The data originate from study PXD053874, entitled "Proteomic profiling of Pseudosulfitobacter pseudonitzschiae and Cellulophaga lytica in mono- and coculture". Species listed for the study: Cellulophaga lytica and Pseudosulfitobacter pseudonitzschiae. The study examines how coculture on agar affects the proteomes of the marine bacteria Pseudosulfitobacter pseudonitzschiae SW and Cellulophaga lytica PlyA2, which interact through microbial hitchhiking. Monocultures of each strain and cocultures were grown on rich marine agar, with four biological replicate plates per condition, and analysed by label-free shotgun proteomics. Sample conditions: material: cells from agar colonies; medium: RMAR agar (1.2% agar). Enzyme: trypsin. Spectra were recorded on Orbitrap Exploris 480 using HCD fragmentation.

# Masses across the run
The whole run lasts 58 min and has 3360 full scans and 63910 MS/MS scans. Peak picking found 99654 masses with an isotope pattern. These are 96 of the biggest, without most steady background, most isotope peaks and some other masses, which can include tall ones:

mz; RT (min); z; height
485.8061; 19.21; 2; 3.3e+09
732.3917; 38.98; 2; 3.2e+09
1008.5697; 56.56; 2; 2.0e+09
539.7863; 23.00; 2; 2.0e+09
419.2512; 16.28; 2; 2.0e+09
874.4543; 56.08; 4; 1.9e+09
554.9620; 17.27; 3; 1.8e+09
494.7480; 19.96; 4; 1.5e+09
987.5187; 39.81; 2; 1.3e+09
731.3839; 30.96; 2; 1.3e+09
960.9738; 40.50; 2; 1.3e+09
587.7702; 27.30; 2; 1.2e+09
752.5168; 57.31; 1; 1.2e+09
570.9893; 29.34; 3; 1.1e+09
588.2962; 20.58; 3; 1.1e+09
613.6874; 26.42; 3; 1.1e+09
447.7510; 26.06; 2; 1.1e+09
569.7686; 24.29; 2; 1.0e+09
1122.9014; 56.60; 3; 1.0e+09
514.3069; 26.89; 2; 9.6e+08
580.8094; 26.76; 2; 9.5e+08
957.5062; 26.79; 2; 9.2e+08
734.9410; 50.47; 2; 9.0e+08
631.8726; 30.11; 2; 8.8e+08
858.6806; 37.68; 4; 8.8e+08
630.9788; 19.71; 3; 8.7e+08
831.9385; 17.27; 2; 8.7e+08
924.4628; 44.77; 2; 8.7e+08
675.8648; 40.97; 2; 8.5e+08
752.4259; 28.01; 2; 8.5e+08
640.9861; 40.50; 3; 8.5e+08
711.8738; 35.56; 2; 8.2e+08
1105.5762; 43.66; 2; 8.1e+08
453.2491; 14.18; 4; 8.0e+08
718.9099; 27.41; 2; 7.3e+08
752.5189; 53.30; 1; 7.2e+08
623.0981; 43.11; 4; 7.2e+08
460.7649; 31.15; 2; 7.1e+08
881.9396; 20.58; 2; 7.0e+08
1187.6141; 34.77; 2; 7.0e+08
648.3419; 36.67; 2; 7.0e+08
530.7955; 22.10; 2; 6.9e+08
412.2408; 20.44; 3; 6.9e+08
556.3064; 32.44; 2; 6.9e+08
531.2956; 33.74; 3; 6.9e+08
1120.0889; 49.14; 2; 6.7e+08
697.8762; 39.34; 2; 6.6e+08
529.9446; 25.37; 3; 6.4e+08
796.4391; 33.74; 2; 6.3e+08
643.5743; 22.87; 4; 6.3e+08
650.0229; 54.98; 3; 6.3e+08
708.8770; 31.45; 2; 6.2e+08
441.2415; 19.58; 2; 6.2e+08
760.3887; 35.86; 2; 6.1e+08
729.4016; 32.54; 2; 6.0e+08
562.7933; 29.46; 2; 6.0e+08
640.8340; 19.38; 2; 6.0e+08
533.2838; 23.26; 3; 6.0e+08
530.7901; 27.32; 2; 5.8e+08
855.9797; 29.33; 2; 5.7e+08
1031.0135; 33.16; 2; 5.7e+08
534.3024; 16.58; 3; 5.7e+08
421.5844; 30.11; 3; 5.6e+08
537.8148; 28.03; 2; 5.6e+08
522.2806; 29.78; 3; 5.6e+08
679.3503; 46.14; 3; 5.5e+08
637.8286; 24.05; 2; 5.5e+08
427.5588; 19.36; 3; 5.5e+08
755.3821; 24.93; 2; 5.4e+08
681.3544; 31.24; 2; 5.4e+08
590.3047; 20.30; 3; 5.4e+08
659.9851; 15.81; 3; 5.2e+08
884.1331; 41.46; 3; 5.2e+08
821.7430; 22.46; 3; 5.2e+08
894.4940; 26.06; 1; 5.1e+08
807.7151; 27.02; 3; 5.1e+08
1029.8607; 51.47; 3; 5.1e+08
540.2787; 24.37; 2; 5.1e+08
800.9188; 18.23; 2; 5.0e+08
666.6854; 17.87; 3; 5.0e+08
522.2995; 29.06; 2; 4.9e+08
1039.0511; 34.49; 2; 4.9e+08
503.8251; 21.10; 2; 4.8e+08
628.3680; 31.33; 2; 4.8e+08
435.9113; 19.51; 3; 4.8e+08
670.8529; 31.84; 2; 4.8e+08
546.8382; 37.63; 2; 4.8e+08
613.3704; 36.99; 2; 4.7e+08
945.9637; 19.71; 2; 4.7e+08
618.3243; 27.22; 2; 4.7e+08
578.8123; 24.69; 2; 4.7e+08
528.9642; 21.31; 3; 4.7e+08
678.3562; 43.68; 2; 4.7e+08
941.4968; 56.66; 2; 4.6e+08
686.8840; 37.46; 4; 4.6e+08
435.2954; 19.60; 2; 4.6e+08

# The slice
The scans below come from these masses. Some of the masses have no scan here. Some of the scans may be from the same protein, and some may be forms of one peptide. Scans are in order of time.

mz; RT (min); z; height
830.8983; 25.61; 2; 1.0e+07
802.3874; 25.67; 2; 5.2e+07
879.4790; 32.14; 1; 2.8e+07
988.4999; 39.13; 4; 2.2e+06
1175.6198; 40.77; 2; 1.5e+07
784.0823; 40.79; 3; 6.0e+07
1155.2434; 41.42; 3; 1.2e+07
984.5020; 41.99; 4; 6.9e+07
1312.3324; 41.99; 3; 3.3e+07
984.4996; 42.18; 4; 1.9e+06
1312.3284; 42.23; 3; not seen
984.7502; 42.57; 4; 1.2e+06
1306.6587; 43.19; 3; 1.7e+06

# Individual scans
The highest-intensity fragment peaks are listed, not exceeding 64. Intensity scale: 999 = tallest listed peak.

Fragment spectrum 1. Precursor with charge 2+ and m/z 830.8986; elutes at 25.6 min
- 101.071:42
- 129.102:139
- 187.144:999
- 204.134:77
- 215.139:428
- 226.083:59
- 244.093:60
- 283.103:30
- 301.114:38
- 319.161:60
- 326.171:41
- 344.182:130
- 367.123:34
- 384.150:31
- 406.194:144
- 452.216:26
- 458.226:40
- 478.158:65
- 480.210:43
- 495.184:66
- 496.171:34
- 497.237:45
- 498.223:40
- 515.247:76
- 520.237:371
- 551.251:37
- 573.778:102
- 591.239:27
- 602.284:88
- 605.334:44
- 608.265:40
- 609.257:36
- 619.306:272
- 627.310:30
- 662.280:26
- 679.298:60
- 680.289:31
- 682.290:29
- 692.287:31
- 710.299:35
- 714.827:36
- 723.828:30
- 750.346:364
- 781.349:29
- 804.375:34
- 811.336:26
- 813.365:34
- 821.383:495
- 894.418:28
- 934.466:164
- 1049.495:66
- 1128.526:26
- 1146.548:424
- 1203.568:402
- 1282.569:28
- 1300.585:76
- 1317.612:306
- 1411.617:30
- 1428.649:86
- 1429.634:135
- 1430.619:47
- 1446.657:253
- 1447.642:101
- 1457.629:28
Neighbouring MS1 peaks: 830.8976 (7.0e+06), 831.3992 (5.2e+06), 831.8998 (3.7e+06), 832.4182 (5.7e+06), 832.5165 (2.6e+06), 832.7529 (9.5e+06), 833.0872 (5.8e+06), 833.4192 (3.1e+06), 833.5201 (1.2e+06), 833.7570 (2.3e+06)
Assignment: TIENGPDLAMVNSDKG
Est. probability: 99%
Source protein: Isocitrate dehydrogenase [NADP] (Celly_0015, F0RFA8)
Fragment matches: 187.144 is a2 | 821.383 is y8 | 215.139 is b2 | 1146.548 is y11 | 1203.568 is y12 | 520.237 is y5 | 750.346 is y7 | 1317.612 is y13 | 619.306 is y6 | 1446.657 is y14 | 934.466 is y9 | 406.194 is y4 | 1429.634 is y14-17 | 344.182 is b3 | 573.778 is y11(2+) | 602.284 is y12(2+) | 1428.649 is y14-18 | 204.134 is y2 | 515.247 is b5 | 1300.585 is y13-17 | 1049.495 is y10 | 244.093 is int. EN | 319.161 is y3 | 226.083 is int. EN-18 | 497.237 is b5-18 | 326.171 is b3-18 | 458.226 is b4 | 498.223 is b5-17 | 301.114 is int. ENG | 714.827 is y14-18(2+) | 710.299 is b7-17 | 384.150 is int. NGPD | 283.103 is int. ENG-18 | 723.828 is y14(2+) | 894.418 is b9-17

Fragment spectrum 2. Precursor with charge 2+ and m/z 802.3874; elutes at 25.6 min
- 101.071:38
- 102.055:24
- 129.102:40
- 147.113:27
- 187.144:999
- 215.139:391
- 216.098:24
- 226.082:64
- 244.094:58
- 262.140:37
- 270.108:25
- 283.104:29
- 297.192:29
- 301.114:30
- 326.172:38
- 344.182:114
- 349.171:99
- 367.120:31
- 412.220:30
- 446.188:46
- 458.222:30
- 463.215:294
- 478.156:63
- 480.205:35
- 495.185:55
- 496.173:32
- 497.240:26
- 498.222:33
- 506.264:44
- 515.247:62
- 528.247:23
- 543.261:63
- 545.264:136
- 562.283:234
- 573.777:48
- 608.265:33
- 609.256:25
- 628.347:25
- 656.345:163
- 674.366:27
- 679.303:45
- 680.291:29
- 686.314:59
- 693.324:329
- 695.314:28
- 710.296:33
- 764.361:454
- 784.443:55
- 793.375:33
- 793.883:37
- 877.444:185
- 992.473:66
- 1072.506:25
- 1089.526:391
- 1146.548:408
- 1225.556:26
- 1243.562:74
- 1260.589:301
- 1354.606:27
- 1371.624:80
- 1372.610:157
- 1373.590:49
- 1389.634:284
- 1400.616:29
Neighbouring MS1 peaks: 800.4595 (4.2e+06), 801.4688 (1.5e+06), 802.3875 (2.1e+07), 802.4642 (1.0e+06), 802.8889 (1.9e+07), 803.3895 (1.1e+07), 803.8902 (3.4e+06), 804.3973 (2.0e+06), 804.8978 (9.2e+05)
Compared with scan 1, the neutral mass is about 57.02 Da lighter. The peaks in common include scan 1's b2, b3, b4 and b5. Shifted by that mass: that scan's y2 to 147.113 (y1 here), y3 to 262.140 (y2 here), y4 to 349.171 (y3 here), y5 to 463.215 (y4 here), y6 to 562.283 (y5 here).
Assignment: TIENGPDLAMVNSDK
Est. probability: 99%
Source protein: Isocitrate dehydrogenase [NADP] (Celly_0015, F0RFA8)
Fragment matches: 187.144 is a2 | 764.361 is y7 | 1146.548 is y11 | 1089.526 is y10 | 215.139 is b2 | 693.324 is y6 | 1260.589 is y12 | 463.215 is y4 | 1389.634 is y13 | 562.283 is y5 | 877.444 is y8 | 1372.610 is y13-17 | 545.264 is y10(2+) | 344.182 is b3 | 349.171 is y3 | 1371.624 is y13-18 | 1243.562 is y12-17 | 992.473 is y9 | 226.082 is int. EN-18 | 515.247 is b5 | 686.314 is y13-18(2+) | 244.094 is int. EN | 573.777 is y11(2+) | 446.188 is y4-17 | 129.102 is y1-18 | 326.172 is b3-18 | 262.140 is y2 | 793.883 is prec-18(2+)+i | 710.296 is b7-17 | 498.222 is b5-17 | 793.375 is prec-18(2+) | 301.114 is int. ENG | 458.222 is b4 | 283.104 is int. ENG-18 | 695.314 is y13(2+) | 147.113 is y1 | 497.240 is b5-18 | 270.108 is int. GPD | 1072.506 is y10-17 | 102.055 is E immonium | 216.098 is int. EN-28 | 528.247 is int. PDLAM

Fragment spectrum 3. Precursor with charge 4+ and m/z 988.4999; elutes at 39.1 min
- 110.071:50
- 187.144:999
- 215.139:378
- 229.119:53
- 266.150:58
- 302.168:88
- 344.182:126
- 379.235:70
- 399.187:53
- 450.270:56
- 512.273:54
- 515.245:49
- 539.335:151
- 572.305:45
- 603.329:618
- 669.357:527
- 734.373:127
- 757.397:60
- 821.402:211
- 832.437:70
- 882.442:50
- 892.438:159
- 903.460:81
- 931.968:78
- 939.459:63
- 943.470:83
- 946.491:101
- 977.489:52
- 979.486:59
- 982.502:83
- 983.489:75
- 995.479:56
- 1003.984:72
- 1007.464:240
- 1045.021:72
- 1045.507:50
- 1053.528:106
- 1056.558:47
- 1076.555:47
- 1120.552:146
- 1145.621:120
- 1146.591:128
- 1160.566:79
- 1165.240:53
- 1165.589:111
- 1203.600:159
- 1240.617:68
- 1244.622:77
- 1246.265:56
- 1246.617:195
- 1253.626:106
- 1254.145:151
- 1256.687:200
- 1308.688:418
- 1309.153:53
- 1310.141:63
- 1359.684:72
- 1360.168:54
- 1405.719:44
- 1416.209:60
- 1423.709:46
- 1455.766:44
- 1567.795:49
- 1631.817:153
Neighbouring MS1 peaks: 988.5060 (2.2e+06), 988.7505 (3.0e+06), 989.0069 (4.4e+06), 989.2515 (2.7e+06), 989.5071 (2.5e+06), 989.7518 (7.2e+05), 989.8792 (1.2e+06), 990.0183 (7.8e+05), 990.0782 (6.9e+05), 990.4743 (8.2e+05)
Relative to scan 1, this peptide measures about 2290.19 Da heavier. Shared peaks include scan 1's b2, b3 and b5.
Assignment: TIENGPDLAMVNSDKGITNLHVPSDVIIDASMPAM(+15.99)IR
Est. probability: 90%
Source protein: Isocitrate dehydrogenase [NADP] (Celly_0015, F0RFA8)
Fragment matches: 187.144 is a2 | 603.329 is y5 | 215.139 is b2 | 1007.464 is y9 | 821.402 is y7 | 892.438 is y8 | 1631.817 is y15 | 539.335 is y5-64 | 1120.552 is y10 | 1146.591 is y21-17(2+) | 734.373 is y6 | 344.182 is b3 | 302.168 is y5(2+) | 982.502 is y18-17(2+) | 943.470 is y9-64 | 1359.684 is b26(2+) | 1310.141 is b25(2+) | 1416.209 is b27(2+) | 512.273 is int. PSDVI | 399.187 is int. VPSD | 1165.240 is y33(3+) | 229.119 is int. DL | 110.071 is H immonium | 515.245 is b5 | 1056.558 is y10-64 | 1405.719 is y26(2+)

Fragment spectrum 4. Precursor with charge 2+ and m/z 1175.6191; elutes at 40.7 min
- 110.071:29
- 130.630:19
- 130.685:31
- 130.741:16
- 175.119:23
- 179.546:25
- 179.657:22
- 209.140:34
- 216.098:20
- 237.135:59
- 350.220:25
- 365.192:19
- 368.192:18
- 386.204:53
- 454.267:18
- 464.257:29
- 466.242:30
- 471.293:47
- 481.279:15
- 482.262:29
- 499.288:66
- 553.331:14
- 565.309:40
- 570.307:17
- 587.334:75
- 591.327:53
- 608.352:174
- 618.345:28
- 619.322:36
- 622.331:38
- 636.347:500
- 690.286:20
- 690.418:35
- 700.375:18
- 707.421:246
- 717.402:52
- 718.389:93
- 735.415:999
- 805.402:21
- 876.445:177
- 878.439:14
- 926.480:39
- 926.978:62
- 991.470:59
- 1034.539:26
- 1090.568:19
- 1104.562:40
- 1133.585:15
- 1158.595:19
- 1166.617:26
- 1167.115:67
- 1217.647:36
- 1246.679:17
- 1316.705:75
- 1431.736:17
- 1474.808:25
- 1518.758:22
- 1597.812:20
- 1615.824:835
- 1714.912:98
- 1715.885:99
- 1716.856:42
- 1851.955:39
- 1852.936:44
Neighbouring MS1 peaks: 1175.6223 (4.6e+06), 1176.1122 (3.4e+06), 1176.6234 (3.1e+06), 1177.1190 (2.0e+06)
Assignment: GITNLHVPSDVIIDASMPAMIR
Est. probability: 99%
Source protein: Isocitrate dehydrogenase [NADP] (Celly_0015, F0RFA8)
Fragment matches: 735.415 is b7 | 1615.824 is y15 | 636.347 is b6 | 707.421 is a7 | 876.445 is y8 | 608.352 is a6 | 1714.912 is y16 | 718.389 is b7-17 | 587.334 is y5 | 1316.705 is y12 | 1167.115 is prec-17(2+) | 499.288 is b5 | 926.978 is y17(2+)+i | 237.135 is int. HV | 991.470 is y9 | 386.204 is b4 | 717.402 is b7-18 | 471.293 is a5 | 1104.562 is y10 | 926.480 is y17(2+) | 1851.955 is y17 | 619.322 is b6-17 | 1217.647 is y11 | 209.140 is int. HV-28 | 466.242 is int. TNLH | 482.262 is b5-17 | 110.071 is H immonium | 618.345 is b6-18 | 1034.539 is b10 | 1166.617 is prec-18(2+) | 350.220 is int. LHV | 1474.808 is b14 | 175.119 is y1 | 1518.758 is y14 | 805.402 is y7 | 216.098 is int. TN | 1597.812 is y15-18 | 1090.568 is y20(2+) | 365.192 is int. NLH | 368.192 is b4-18 | 570.307 is y5-17 | 1431.736 is y13 | 1246.679 is b12 | 481.279 is b5-18 | 1133.585 is b11

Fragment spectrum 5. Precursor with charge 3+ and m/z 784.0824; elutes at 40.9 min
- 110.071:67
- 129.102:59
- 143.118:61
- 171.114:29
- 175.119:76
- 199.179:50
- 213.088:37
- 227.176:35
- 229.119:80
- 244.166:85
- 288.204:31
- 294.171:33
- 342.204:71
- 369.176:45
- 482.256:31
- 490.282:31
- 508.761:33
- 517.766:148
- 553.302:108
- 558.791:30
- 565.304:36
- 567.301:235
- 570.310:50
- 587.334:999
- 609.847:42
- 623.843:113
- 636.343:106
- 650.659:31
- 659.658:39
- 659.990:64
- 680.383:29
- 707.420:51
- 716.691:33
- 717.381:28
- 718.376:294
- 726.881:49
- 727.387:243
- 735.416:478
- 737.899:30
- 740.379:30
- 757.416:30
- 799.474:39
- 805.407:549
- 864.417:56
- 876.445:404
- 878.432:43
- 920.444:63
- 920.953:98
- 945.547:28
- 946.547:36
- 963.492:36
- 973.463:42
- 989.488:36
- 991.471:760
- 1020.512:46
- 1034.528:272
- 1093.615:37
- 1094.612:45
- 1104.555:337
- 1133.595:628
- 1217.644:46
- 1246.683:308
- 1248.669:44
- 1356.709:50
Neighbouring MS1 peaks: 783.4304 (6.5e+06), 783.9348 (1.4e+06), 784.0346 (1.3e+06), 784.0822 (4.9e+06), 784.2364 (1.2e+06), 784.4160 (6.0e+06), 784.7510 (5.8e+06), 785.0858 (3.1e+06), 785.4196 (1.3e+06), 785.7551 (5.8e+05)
The same neutral mass as scan 4, at another charge and at about the same time. The peaks in common include that scan's b12, y1, y5, y7, y8, y9, y10 and y11.
Assignment: GITNLHVPSDVIIDASMPAMIR
Est. probability: 99%
Source protein: Isocitrate dehydrogenase [NADP] (Celly_0015, F0RFA8)
Fragment matches: 587.334 is y5 | 991.471 is y9 | 1133.595 is b11 | 805.407 is y7 | 735.416 is b7 | 876.445 is y8 | 1104.555 is y10 | 1246.683 is b12 | 718.376 is y6 | 1034.528 is b10 | 567.301 is b11(2+) | 517.766 is b10(2+) | 623.843 is b12(2+) | 636.343 is b6 | 244.166 is a3 | 229.119 is int. ID | 175.119 is y1 | 342.204 is int. IID | 110.071 is H immonium | 143.118 is a2 | 707.420 is a7 | 199.179 is int. II-28 | 570.310 is y5-17 | 1217.644 is y11 | 369.176 is b4-17 | 973.463 is y9-18 | 227.176 is int. II | 294.171 is y5(2+) | 508.761 is b10-18(2+) | 482.256 is b5-17 | 288.204 is y2 | 490.282 is y4 | 558.791 is b11-17(2+) | 737.899 is b14(2+) | 680.383 is b13(2+) | 171.114 is b2

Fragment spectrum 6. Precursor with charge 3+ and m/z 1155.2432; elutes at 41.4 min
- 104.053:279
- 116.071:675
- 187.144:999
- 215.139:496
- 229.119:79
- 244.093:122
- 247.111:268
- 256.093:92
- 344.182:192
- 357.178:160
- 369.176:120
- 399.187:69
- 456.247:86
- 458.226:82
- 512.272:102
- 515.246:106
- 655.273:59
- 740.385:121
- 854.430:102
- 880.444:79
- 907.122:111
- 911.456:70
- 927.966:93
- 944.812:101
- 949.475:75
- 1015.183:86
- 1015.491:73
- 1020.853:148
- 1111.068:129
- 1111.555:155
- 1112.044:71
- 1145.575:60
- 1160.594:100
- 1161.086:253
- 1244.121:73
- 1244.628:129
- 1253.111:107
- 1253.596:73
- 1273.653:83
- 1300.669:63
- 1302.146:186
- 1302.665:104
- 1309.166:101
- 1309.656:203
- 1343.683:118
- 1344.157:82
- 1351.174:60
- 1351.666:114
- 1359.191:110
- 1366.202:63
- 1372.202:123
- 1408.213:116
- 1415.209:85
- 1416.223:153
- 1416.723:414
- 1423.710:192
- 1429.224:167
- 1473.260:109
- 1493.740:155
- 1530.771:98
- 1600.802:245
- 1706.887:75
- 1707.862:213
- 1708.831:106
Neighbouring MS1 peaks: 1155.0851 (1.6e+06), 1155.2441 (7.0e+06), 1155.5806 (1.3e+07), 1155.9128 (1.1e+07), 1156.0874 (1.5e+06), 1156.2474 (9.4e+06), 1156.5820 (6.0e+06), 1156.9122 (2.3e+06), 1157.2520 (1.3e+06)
Compared with scan 1, the neutral mass is about 1802.93 Da heavier. The peaks in common include that scan's b2, b3, b4 and b5.
Assignment: TIENGPDLAMVNSDKGITNLHVPSDVIIDASMP
Est. probability: 90%
Source protein: Isocitrate dehydrogenase [NADP] (Celly_0015, F0RFA8)
Fragment matches: 187.144 is a2 | 116.071 is y1 | 215.139 is b2 | 1416.723 is b27(2+)+i | 104.053 is M immonium | 247.111 is y2 | 1161.086 is b22(2+)+i | 1600.802 is b31-17(2+) | 344.182 is b3 | 357.178 is int. IEN | 1416.223 is b27(2+) | 1111.068 is b21(2+) | 1244.628 is b24-17(2+)+i | 244.093 is int. EN | 1351.666 is b26-17(2+)+i | 515.246 is b5 | 1708.831 is y16 | 512.272 is int. PSDVI | 1160.594 is b22(2+) | 458.226 is b4 | 229.119 is int. DL | 1244.121 is b24-17(2+) | 911.456 is b9 | 399.187 is int. VPSD | 1351.174 is b26-17(2+)

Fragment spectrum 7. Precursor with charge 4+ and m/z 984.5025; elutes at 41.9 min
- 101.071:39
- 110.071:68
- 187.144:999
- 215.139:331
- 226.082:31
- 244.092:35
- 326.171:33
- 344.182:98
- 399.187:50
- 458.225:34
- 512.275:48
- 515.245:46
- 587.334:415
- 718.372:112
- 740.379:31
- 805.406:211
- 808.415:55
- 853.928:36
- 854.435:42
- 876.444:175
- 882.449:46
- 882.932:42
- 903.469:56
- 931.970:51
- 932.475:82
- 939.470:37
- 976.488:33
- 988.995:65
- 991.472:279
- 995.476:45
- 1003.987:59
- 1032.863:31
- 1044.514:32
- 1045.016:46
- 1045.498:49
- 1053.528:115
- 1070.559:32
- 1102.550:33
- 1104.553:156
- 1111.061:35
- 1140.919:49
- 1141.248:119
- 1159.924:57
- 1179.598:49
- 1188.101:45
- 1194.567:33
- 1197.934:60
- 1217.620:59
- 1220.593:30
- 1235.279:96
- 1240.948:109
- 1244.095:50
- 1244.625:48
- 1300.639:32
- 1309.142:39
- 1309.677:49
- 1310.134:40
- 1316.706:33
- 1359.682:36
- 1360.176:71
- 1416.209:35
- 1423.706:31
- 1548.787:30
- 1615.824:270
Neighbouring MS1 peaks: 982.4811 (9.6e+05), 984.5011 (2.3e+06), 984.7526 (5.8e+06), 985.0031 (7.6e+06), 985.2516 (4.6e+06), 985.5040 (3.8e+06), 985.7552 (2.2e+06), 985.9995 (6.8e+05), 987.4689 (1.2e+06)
Against scan 3, this peptide measures about 15.99 Da lighter. Shared peaks include that scan's b2, b3, b5, b25(2+), b26(2+) and b27(2+). Shifted by that mass: that scan's y5 to 587.334, y6 to 718.372, y7 to 805.406, y8 to 876.444, y9 to 991.472.
Assignment: TIENGPDLAMVNSDKGITNLHVPSDVIIDASMPAMIR
Est. probability: 90%
Source protein: Isocitrate dehydrogenase [NADP] (Celly_0015, F0RFA8)
Fragment matches: 187.144 is a2 | 587.334 is y5 | 215.139 is b2 | 991.472 is y9 | 1615.824 is y15 | 805.406 is y7 | 876.444 is y8 | 1104.553 is y10 | 1141.248 is y32(3+)+i | 718.372 is y6 | 1240.948 is y35(3+) | 344.182 is b3 | 1360.176 is b26(2+)+i | 110.071 is H immonium | 1197.934 is y34(3+) | 1159.924 is y33(3+) | 808.415 is y15(2+) | 399.187 is int. VPSD | 1140.919 is y32(3+) | 512.275 is int. PSDVI | 515.245 is b5 | 1310.134 is b25(2+) | 1359.682 is b26(2+) | 1111.061 is b21(2+) | 244.092 is int. EN | 1416.209 is b27(2+) | 458.225 is b4 | 1316.706 is y12 | 326.171 is b3-18 | 1102.550 is b21-17(2+) | 226.082 is int. EN-18

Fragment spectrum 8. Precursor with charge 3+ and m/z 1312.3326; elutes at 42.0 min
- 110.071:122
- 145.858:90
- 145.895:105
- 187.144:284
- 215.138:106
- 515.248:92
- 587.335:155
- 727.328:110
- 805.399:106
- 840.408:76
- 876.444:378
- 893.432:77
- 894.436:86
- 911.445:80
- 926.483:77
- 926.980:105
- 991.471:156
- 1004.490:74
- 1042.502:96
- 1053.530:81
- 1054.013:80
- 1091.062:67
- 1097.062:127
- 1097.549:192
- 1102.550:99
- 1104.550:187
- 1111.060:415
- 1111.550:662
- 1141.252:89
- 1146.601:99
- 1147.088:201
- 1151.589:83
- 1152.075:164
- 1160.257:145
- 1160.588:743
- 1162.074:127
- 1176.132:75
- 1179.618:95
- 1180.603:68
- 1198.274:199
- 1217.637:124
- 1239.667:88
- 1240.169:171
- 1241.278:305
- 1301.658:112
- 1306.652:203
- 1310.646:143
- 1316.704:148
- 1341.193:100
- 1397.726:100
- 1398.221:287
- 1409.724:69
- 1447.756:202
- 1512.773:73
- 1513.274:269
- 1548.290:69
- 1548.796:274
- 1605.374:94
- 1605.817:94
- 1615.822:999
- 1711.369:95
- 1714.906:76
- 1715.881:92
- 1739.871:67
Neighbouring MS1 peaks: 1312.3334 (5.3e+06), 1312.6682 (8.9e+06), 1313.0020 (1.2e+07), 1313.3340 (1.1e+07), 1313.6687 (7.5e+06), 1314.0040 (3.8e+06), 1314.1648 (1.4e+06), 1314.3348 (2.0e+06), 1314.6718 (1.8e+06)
Same neutral mass as scan 7, at another charge and at about the same time. The peaks in common include that scan's b21(2+), y5, y7, y8, y9, y10, y12 and y15.
Assignment: TIENGPDLAMVNSDKGITNLHVPSDVIIDASMPAMIR
Est. probability: 99%
Source protein: Isocitrate dehydrogenase [NADP] (Celly_0015, F0RFA8)
Fragment matches: 1615.822 is y15 | 1160.588 is b22(2+) | 1111.060 is b21(2+) | 876.444 is y8 | 1398.221 is y26(2+)+i | 187.144 is a2 | 1306.652 is prec-17(3+) | 1147.088 is y21(2+) | 1104.550 is y10 | 1240.169 is y23(2+)+i | 1152.075 is b22-17(2+) | 991.471 is y9 | 587.335 is y5 | 1316.704 is y12 | 1217.637 is y11 | 110.071 is H immonium | 727.328 is b7 | 805.399 is y7 | 215.138 is b2 | 926.980 is y17(2+)+i | 1397.726 is y26(2+) | 1102.550 is b21-17(2+) | 1042.502 is b10 | 515.248 is b5 | 1239.667 is y23(2+) | 894.436 is b9-17 | 1151.589 is b22-18(2+) | 911.445 is b9 | 926.483 is y17(2+) | 893.432 is b9-18 | 840.408 is b8 | 1714.906 is y16 | 1512.773 is y28(2+) | 1548.290 is y29(2+)

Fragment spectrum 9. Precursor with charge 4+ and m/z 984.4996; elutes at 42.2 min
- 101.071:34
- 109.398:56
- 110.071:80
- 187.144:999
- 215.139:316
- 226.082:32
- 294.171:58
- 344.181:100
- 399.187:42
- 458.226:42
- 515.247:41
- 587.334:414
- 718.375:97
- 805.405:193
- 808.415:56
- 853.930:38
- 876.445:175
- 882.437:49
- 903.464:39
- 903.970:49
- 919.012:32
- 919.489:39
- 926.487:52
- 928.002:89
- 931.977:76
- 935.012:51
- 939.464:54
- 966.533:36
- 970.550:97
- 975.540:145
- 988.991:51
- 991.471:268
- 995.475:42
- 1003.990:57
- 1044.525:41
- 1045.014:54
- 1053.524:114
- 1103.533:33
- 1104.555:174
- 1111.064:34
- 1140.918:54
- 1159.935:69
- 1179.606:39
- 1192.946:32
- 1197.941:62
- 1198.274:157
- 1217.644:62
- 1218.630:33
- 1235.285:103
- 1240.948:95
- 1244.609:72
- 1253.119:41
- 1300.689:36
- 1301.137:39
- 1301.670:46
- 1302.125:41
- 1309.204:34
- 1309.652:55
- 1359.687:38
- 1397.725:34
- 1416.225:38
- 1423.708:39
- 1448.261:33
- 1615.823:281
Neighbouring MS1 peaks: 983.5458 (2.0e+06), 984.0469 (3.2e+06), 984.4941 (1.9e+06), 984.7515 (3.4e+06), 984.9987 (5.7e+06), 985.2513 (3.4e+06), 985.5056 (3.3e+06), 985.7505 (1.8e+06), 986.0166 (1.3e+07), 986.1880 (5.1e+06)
The same neutral mass as scan 8, in a different charge state and at about the same time. The peaks in common include that scan's y7, y8, y9, y10, y11, y15, y17(2+) and y26(2+).
Assignment: TIENGPDLAMVNSDKGITNLHVPSDVIIDASMPAMIR
Est. probability: 90%
Source protein: Isocitrate dehydrogenase [NADP] (Celly_0015, F0RFA8)
Fragment matches: 187.144 is a2 | 587.334 is y5 | 215.139 is b2 | 1615.823 is y15 | 991.471 is y9 | 805.405 is y7 | 876.445 is y8 | 1104.555 is y10 | 1198.274 is y34(3+)+i | 344.181 is b3 | 718.375 is y6 | 1240.948 is y35(3+) | 110.071 is H immonium | 1159.935 is y33(3+) | 1197.941 is y34(3+) | 1217.644 is y11 | 294.171 is y5(2+) | 808.415 is y15(2+) | 1140.918 is y32(3+) | 926.487 is y17(2+) | 399.187 is int. VPSD | 458.226 is b4 | 515.247 is b5 | 1301.137 is b25-18(2+) | 1416.225 is b27(2+) | 1359.687 is b26(2+) | 1111.064 is b21(2+) | 1397.725 is y26(2+)

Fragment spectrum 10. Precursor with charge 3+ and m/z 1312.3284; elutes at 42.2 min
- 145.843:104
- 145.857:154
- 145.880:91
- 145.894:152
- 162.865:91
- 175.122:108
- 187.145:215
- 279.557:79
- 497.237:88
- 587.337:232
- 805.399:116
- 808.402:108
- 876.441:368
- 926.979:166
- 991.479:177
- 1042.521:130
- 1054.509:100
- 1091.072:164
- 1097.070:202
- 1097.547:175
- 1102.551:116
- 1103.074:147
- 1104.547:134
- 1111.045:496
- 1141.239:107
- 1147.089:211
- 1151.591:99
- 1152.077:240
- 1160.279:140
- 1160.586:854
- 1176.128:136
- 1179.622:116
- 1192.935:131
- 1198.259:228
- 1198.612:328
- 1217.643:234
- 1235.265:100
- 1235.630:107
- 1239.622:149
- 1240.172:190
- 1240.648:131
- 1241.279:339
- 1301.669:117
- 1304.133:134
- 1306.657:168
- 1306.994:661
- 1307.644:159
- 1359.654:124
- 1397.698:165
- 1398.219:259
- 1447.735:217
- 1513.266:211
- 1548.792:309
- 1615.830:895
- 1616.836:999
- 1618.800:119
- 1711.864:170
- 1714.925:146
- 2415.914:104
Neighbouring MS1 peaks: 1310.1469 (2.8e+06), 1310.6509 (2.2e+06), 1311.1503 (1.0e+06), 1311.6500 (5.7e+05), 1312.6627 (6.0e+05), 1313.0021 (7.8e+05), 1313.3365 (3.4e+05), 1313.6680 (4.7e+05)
Same neutral mass as scan 9, in a different charge state and at about the same time. Recurring here: that scan's y7, y8, y9, y10, y11, y15, y15(2+) and y26(2+).
Assignment: TIENGPDLAMVNSDKGITNLHVPSDVIIDASMPAMIR
Est. probability: 90%
Source protein: Isocitrate dehydrogenase [NADP] (Celly_0015, F0RFA8)
Fragment matches: 1616.836 is y15+i | 1615.830 is y15 | 1160.586 is b22(2+) | 1306.994 is prec-17(3+)+i | 1111.045 is b21(2+) | 876.441 is y8 | 1152.077 is b22-17(2+) | 1217.643 is y11 | 587.337 is y5 | 187.145 is a2 | 1147.089 is y21(2+) | 991.479 is y9 | 1306.657 is prec-17(3+) | 1397.698 is y26(2+) | 1104.547 is y10 | 1042.521 is b20(2+) | 1359.654 is b26(2+) | 805.399 is y7 | 1102.551 is b21-17(2+) | 175.122 is y1 | 808.402 is y15(2+) | 1151.591 is b22-18(2+) | 497.237 is b5-18

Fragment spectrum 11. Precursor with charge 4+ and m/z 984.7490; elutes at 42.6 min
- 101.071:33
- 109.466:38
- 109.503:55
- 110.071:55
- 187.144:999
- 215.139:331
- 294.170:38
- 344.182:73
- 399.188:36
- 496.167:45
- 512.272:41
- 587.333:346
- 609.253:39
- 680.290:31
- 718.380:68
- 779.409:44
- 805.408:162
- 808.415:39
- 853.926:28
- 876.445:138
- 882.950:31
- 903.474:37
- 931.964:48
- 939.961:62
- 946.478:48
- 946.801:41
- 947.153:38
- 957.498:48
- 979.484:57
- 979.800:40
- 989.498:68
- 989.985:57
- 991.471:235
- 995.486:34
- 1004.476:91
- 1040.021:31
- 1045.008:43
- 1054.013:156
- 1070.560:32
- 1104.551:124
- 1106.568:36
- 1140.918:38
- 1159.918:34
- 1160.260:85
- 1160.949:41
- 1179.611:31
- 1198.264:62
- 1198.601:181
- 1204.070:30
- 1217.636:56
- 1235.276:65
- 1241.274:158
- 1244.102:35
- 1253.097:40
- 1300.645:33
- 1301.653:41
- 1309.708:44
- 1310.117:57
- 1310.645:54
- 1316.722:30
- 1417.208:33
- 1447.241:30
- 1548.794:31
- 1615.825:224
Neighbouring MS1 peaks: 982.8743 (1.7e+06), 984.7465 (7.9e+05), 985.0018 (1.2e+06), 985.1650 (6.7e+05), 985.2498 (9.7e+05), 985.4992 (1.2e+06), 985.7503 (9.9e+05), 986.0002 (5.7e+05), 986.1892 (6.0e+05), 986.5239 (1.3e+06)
Assignment: TIEN(+0.98)GPDLAMVNSDKGITNLHVPSDVIIDASMPAMIR
Est. probability: 50%
Could also be: TIENGPDLAMVNSDKGITN(+0.98)LHVPSDVIIDASMPAMIR - 10%; TIENGPDLAMVN(+0.98)SDKGITNLHVPSDVIIDASMPAMIR - 10%; TIENGPDLAMVNSDKGITNLHVPSDVIIDASMPAMIR selected as M+1 - 5%
Source protein: Isocitrate dehydrogenase [NADP] (Celly_0015, F0RFA8), if the peptide is right
Fragment matches (top candidate): 187.144 is a2 | 587.333 is y5 | 215.139 is b2 | 991.471 is y9 | 1615.825 is y15 | 1198.601 is y34(3+)+i | 805.408 is y7 | 1241.274 is y35(3+) | 876.445 is y8 | 1104.551 is y10 | 1160.260 is y33(3+)+i | 344.182 is b3 | 718.380 is y6 | 1198.264 is y34(3+) | 1217.636 is y11 | 110.071 is H immonium | 1310.645 is b25(2+) | 512.272 is int. PSDVI | 808.415 is y15(2+) | 1140.918 is y32(3+) | 294.170 is y5(2+) | 399.188 is int. VPSD | 1244.102 is b24-18(2+) | 1159.918 is y33(3+) | 1316.722 is y12 | 1447.241 is y27(2+)

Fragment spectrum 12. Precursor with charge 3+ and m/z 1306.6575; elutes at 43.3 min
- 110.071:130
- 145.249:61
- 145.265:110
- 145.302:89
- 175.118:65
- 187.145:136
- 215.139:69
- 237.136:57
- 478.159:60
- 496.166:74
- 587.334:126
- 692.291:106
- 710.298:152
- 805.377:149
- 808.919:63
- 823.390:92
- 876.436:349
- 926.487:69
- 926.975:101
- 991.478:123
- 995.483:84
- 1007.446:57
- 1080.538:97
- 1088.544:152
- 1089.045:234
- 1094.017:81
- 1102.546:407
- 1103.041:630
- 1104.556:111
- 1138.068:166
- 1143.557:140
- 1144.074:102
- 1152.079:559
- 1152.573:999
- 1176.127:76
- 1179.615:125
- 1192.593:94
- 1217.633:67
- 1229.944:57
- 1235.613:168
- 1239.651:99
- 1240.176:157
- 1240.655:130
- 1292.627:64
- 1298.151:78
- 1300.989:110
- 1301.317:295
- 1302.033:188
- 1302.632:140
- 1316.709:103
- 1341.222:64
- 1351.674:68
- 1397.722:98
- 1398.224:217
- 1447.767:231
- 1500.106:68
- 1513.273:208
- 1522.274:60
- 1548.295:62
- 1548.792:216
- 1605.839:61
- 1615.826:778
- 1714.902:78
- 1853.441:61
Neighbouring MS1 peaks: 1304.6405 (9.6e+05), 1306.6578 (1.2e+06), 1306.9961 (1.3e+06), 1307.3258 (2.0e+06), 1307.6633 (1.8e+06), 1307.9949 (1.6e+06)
Assignment: TIEN(-17.03)GPDLAMVNSDKGITNLHVPSDVIIDASMPAMIR
Est. probability: 35%
Source protein: Isocitrate dehydrogenase [NADP] (Celly_0015, F0RFA8), if the peptide is right
Fragment matches: 1152.573 is b22(2+)+i | 1615.826 is y15 | 1103.041 is b21(2+)+i | 1152.079 is b22(2+) | 1102.546 is b21(2+) | 876.436 is y8 | 1301.317 is prec-17(3+)+i | 1398.224 is y26(2+)+i | 1548.792 is b30-17(2+) | 1513.273 is b29-17(2+) | 1235.613 is b24-17(2+) | 710.298 is b7 | 805.377 is b8-18 | 1143.557 is b22-17(2+) | 187.145 is a2 | 110.071 is H immonium | 587.334 is y5 | 991.478 is y9 | 1104.556 is y10 | 1300.989 is prec-17(3+) | 692.291 is b7-18 | 1316.709 is y12 | 1239.651 is y23(2+) | 1397.722 is y26(2+) | 823.390 is b8 | 1094.017 is b21-17(2+) | 1714.902 is y16 | 215.139 is b2 | 926.487 is y17(2+) | 1217.633 is y11 | 175.118 is y1 | 1292.627 is b25-18(2+) | 1548.295 is y29(2+) | 1007.446 is b10-18 | 237.136 is int. HV

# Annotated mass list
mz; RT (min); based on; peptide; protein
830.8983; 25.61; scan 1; TIENGPDLAMVNSDKG; Isocitrate dehydrogenase [NADP] (F0RFA8)
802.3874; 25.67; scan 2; TIENGPDLAMVNSDK; Isocitrate dehydrogenase [NADP] (F0RFA8)
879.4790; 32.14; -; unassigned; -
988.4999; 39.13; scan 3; TIENGPDLAMVNSDKGITNLHVPSDVIIDASMPAM(+15.99)IR; Isocitrate dehydrogenase [NADP] (F0RFA8)
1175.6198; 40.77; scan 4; GITNLHVPSDVIIDASMPAMIR; Isocitrate dehydrogenase [NADP] (F0RFA8)
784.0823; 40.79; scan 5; GITNLHVPSDVIIDASMPAMIR; Isocitrate dehydrogenase [NADP] (F0RFA8)
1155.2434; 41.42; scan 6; TIENGPDLAMVNSDKGITNLHVPSDVIIDASMP; Isocitrate dehydrogenase [NADP] (F0RFA8)
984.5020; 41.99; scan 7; TIENGPDLAMVNSDKGITNLHVPSDVIIDASMPAMIR; Isocitrate dehydrogenase [NADP] (F0RFA8)
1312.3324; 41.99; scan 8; TIENGPDLAMVNSDKGITNLHVPSDVIIDASMPAMIR; Isocitrate dehydrogenase [NADP] (F0RFA8)
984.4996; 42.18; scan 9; TIENGPDLAMVNSDKGITNLHVPSDVIIDASMPAMIR; Isocitrate dehydrogenase [NADP] (F0RFA8)
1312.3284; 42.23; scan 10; TIENGPDLAMVNSDKGITNLHVPSDVIIDASMPAMIR; Isocitrate dehydrogenase [NADP] (F0RFA8)
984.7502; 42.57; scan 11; TIEN(+0.98)GPDLAMVNSDKGITNLHVPSDVIIDASMPAMIR (only a guess); Isocitrate dehydrogenase [NADP] (F0RFA8), if the peptide is right
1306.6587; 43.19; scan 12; TIEN(-17.03)GPDLAMVNSDKGITNLHVPSDVIIDASMPAMIR (only a guess); Isocitrate dehydrogenase [NADP] (F0RFA8), if the peptide is right

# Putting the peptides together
- Scans 1, 2, 3, 4, 5, 6, 7, 8, 9 and 10: 5 peptides of Isocitrate dehydrogenase [NADP] (Celly_0015, F0RFA8). These scans cover residues 318-354 of its 736 residues. Scans 11 and 12 may belong here too.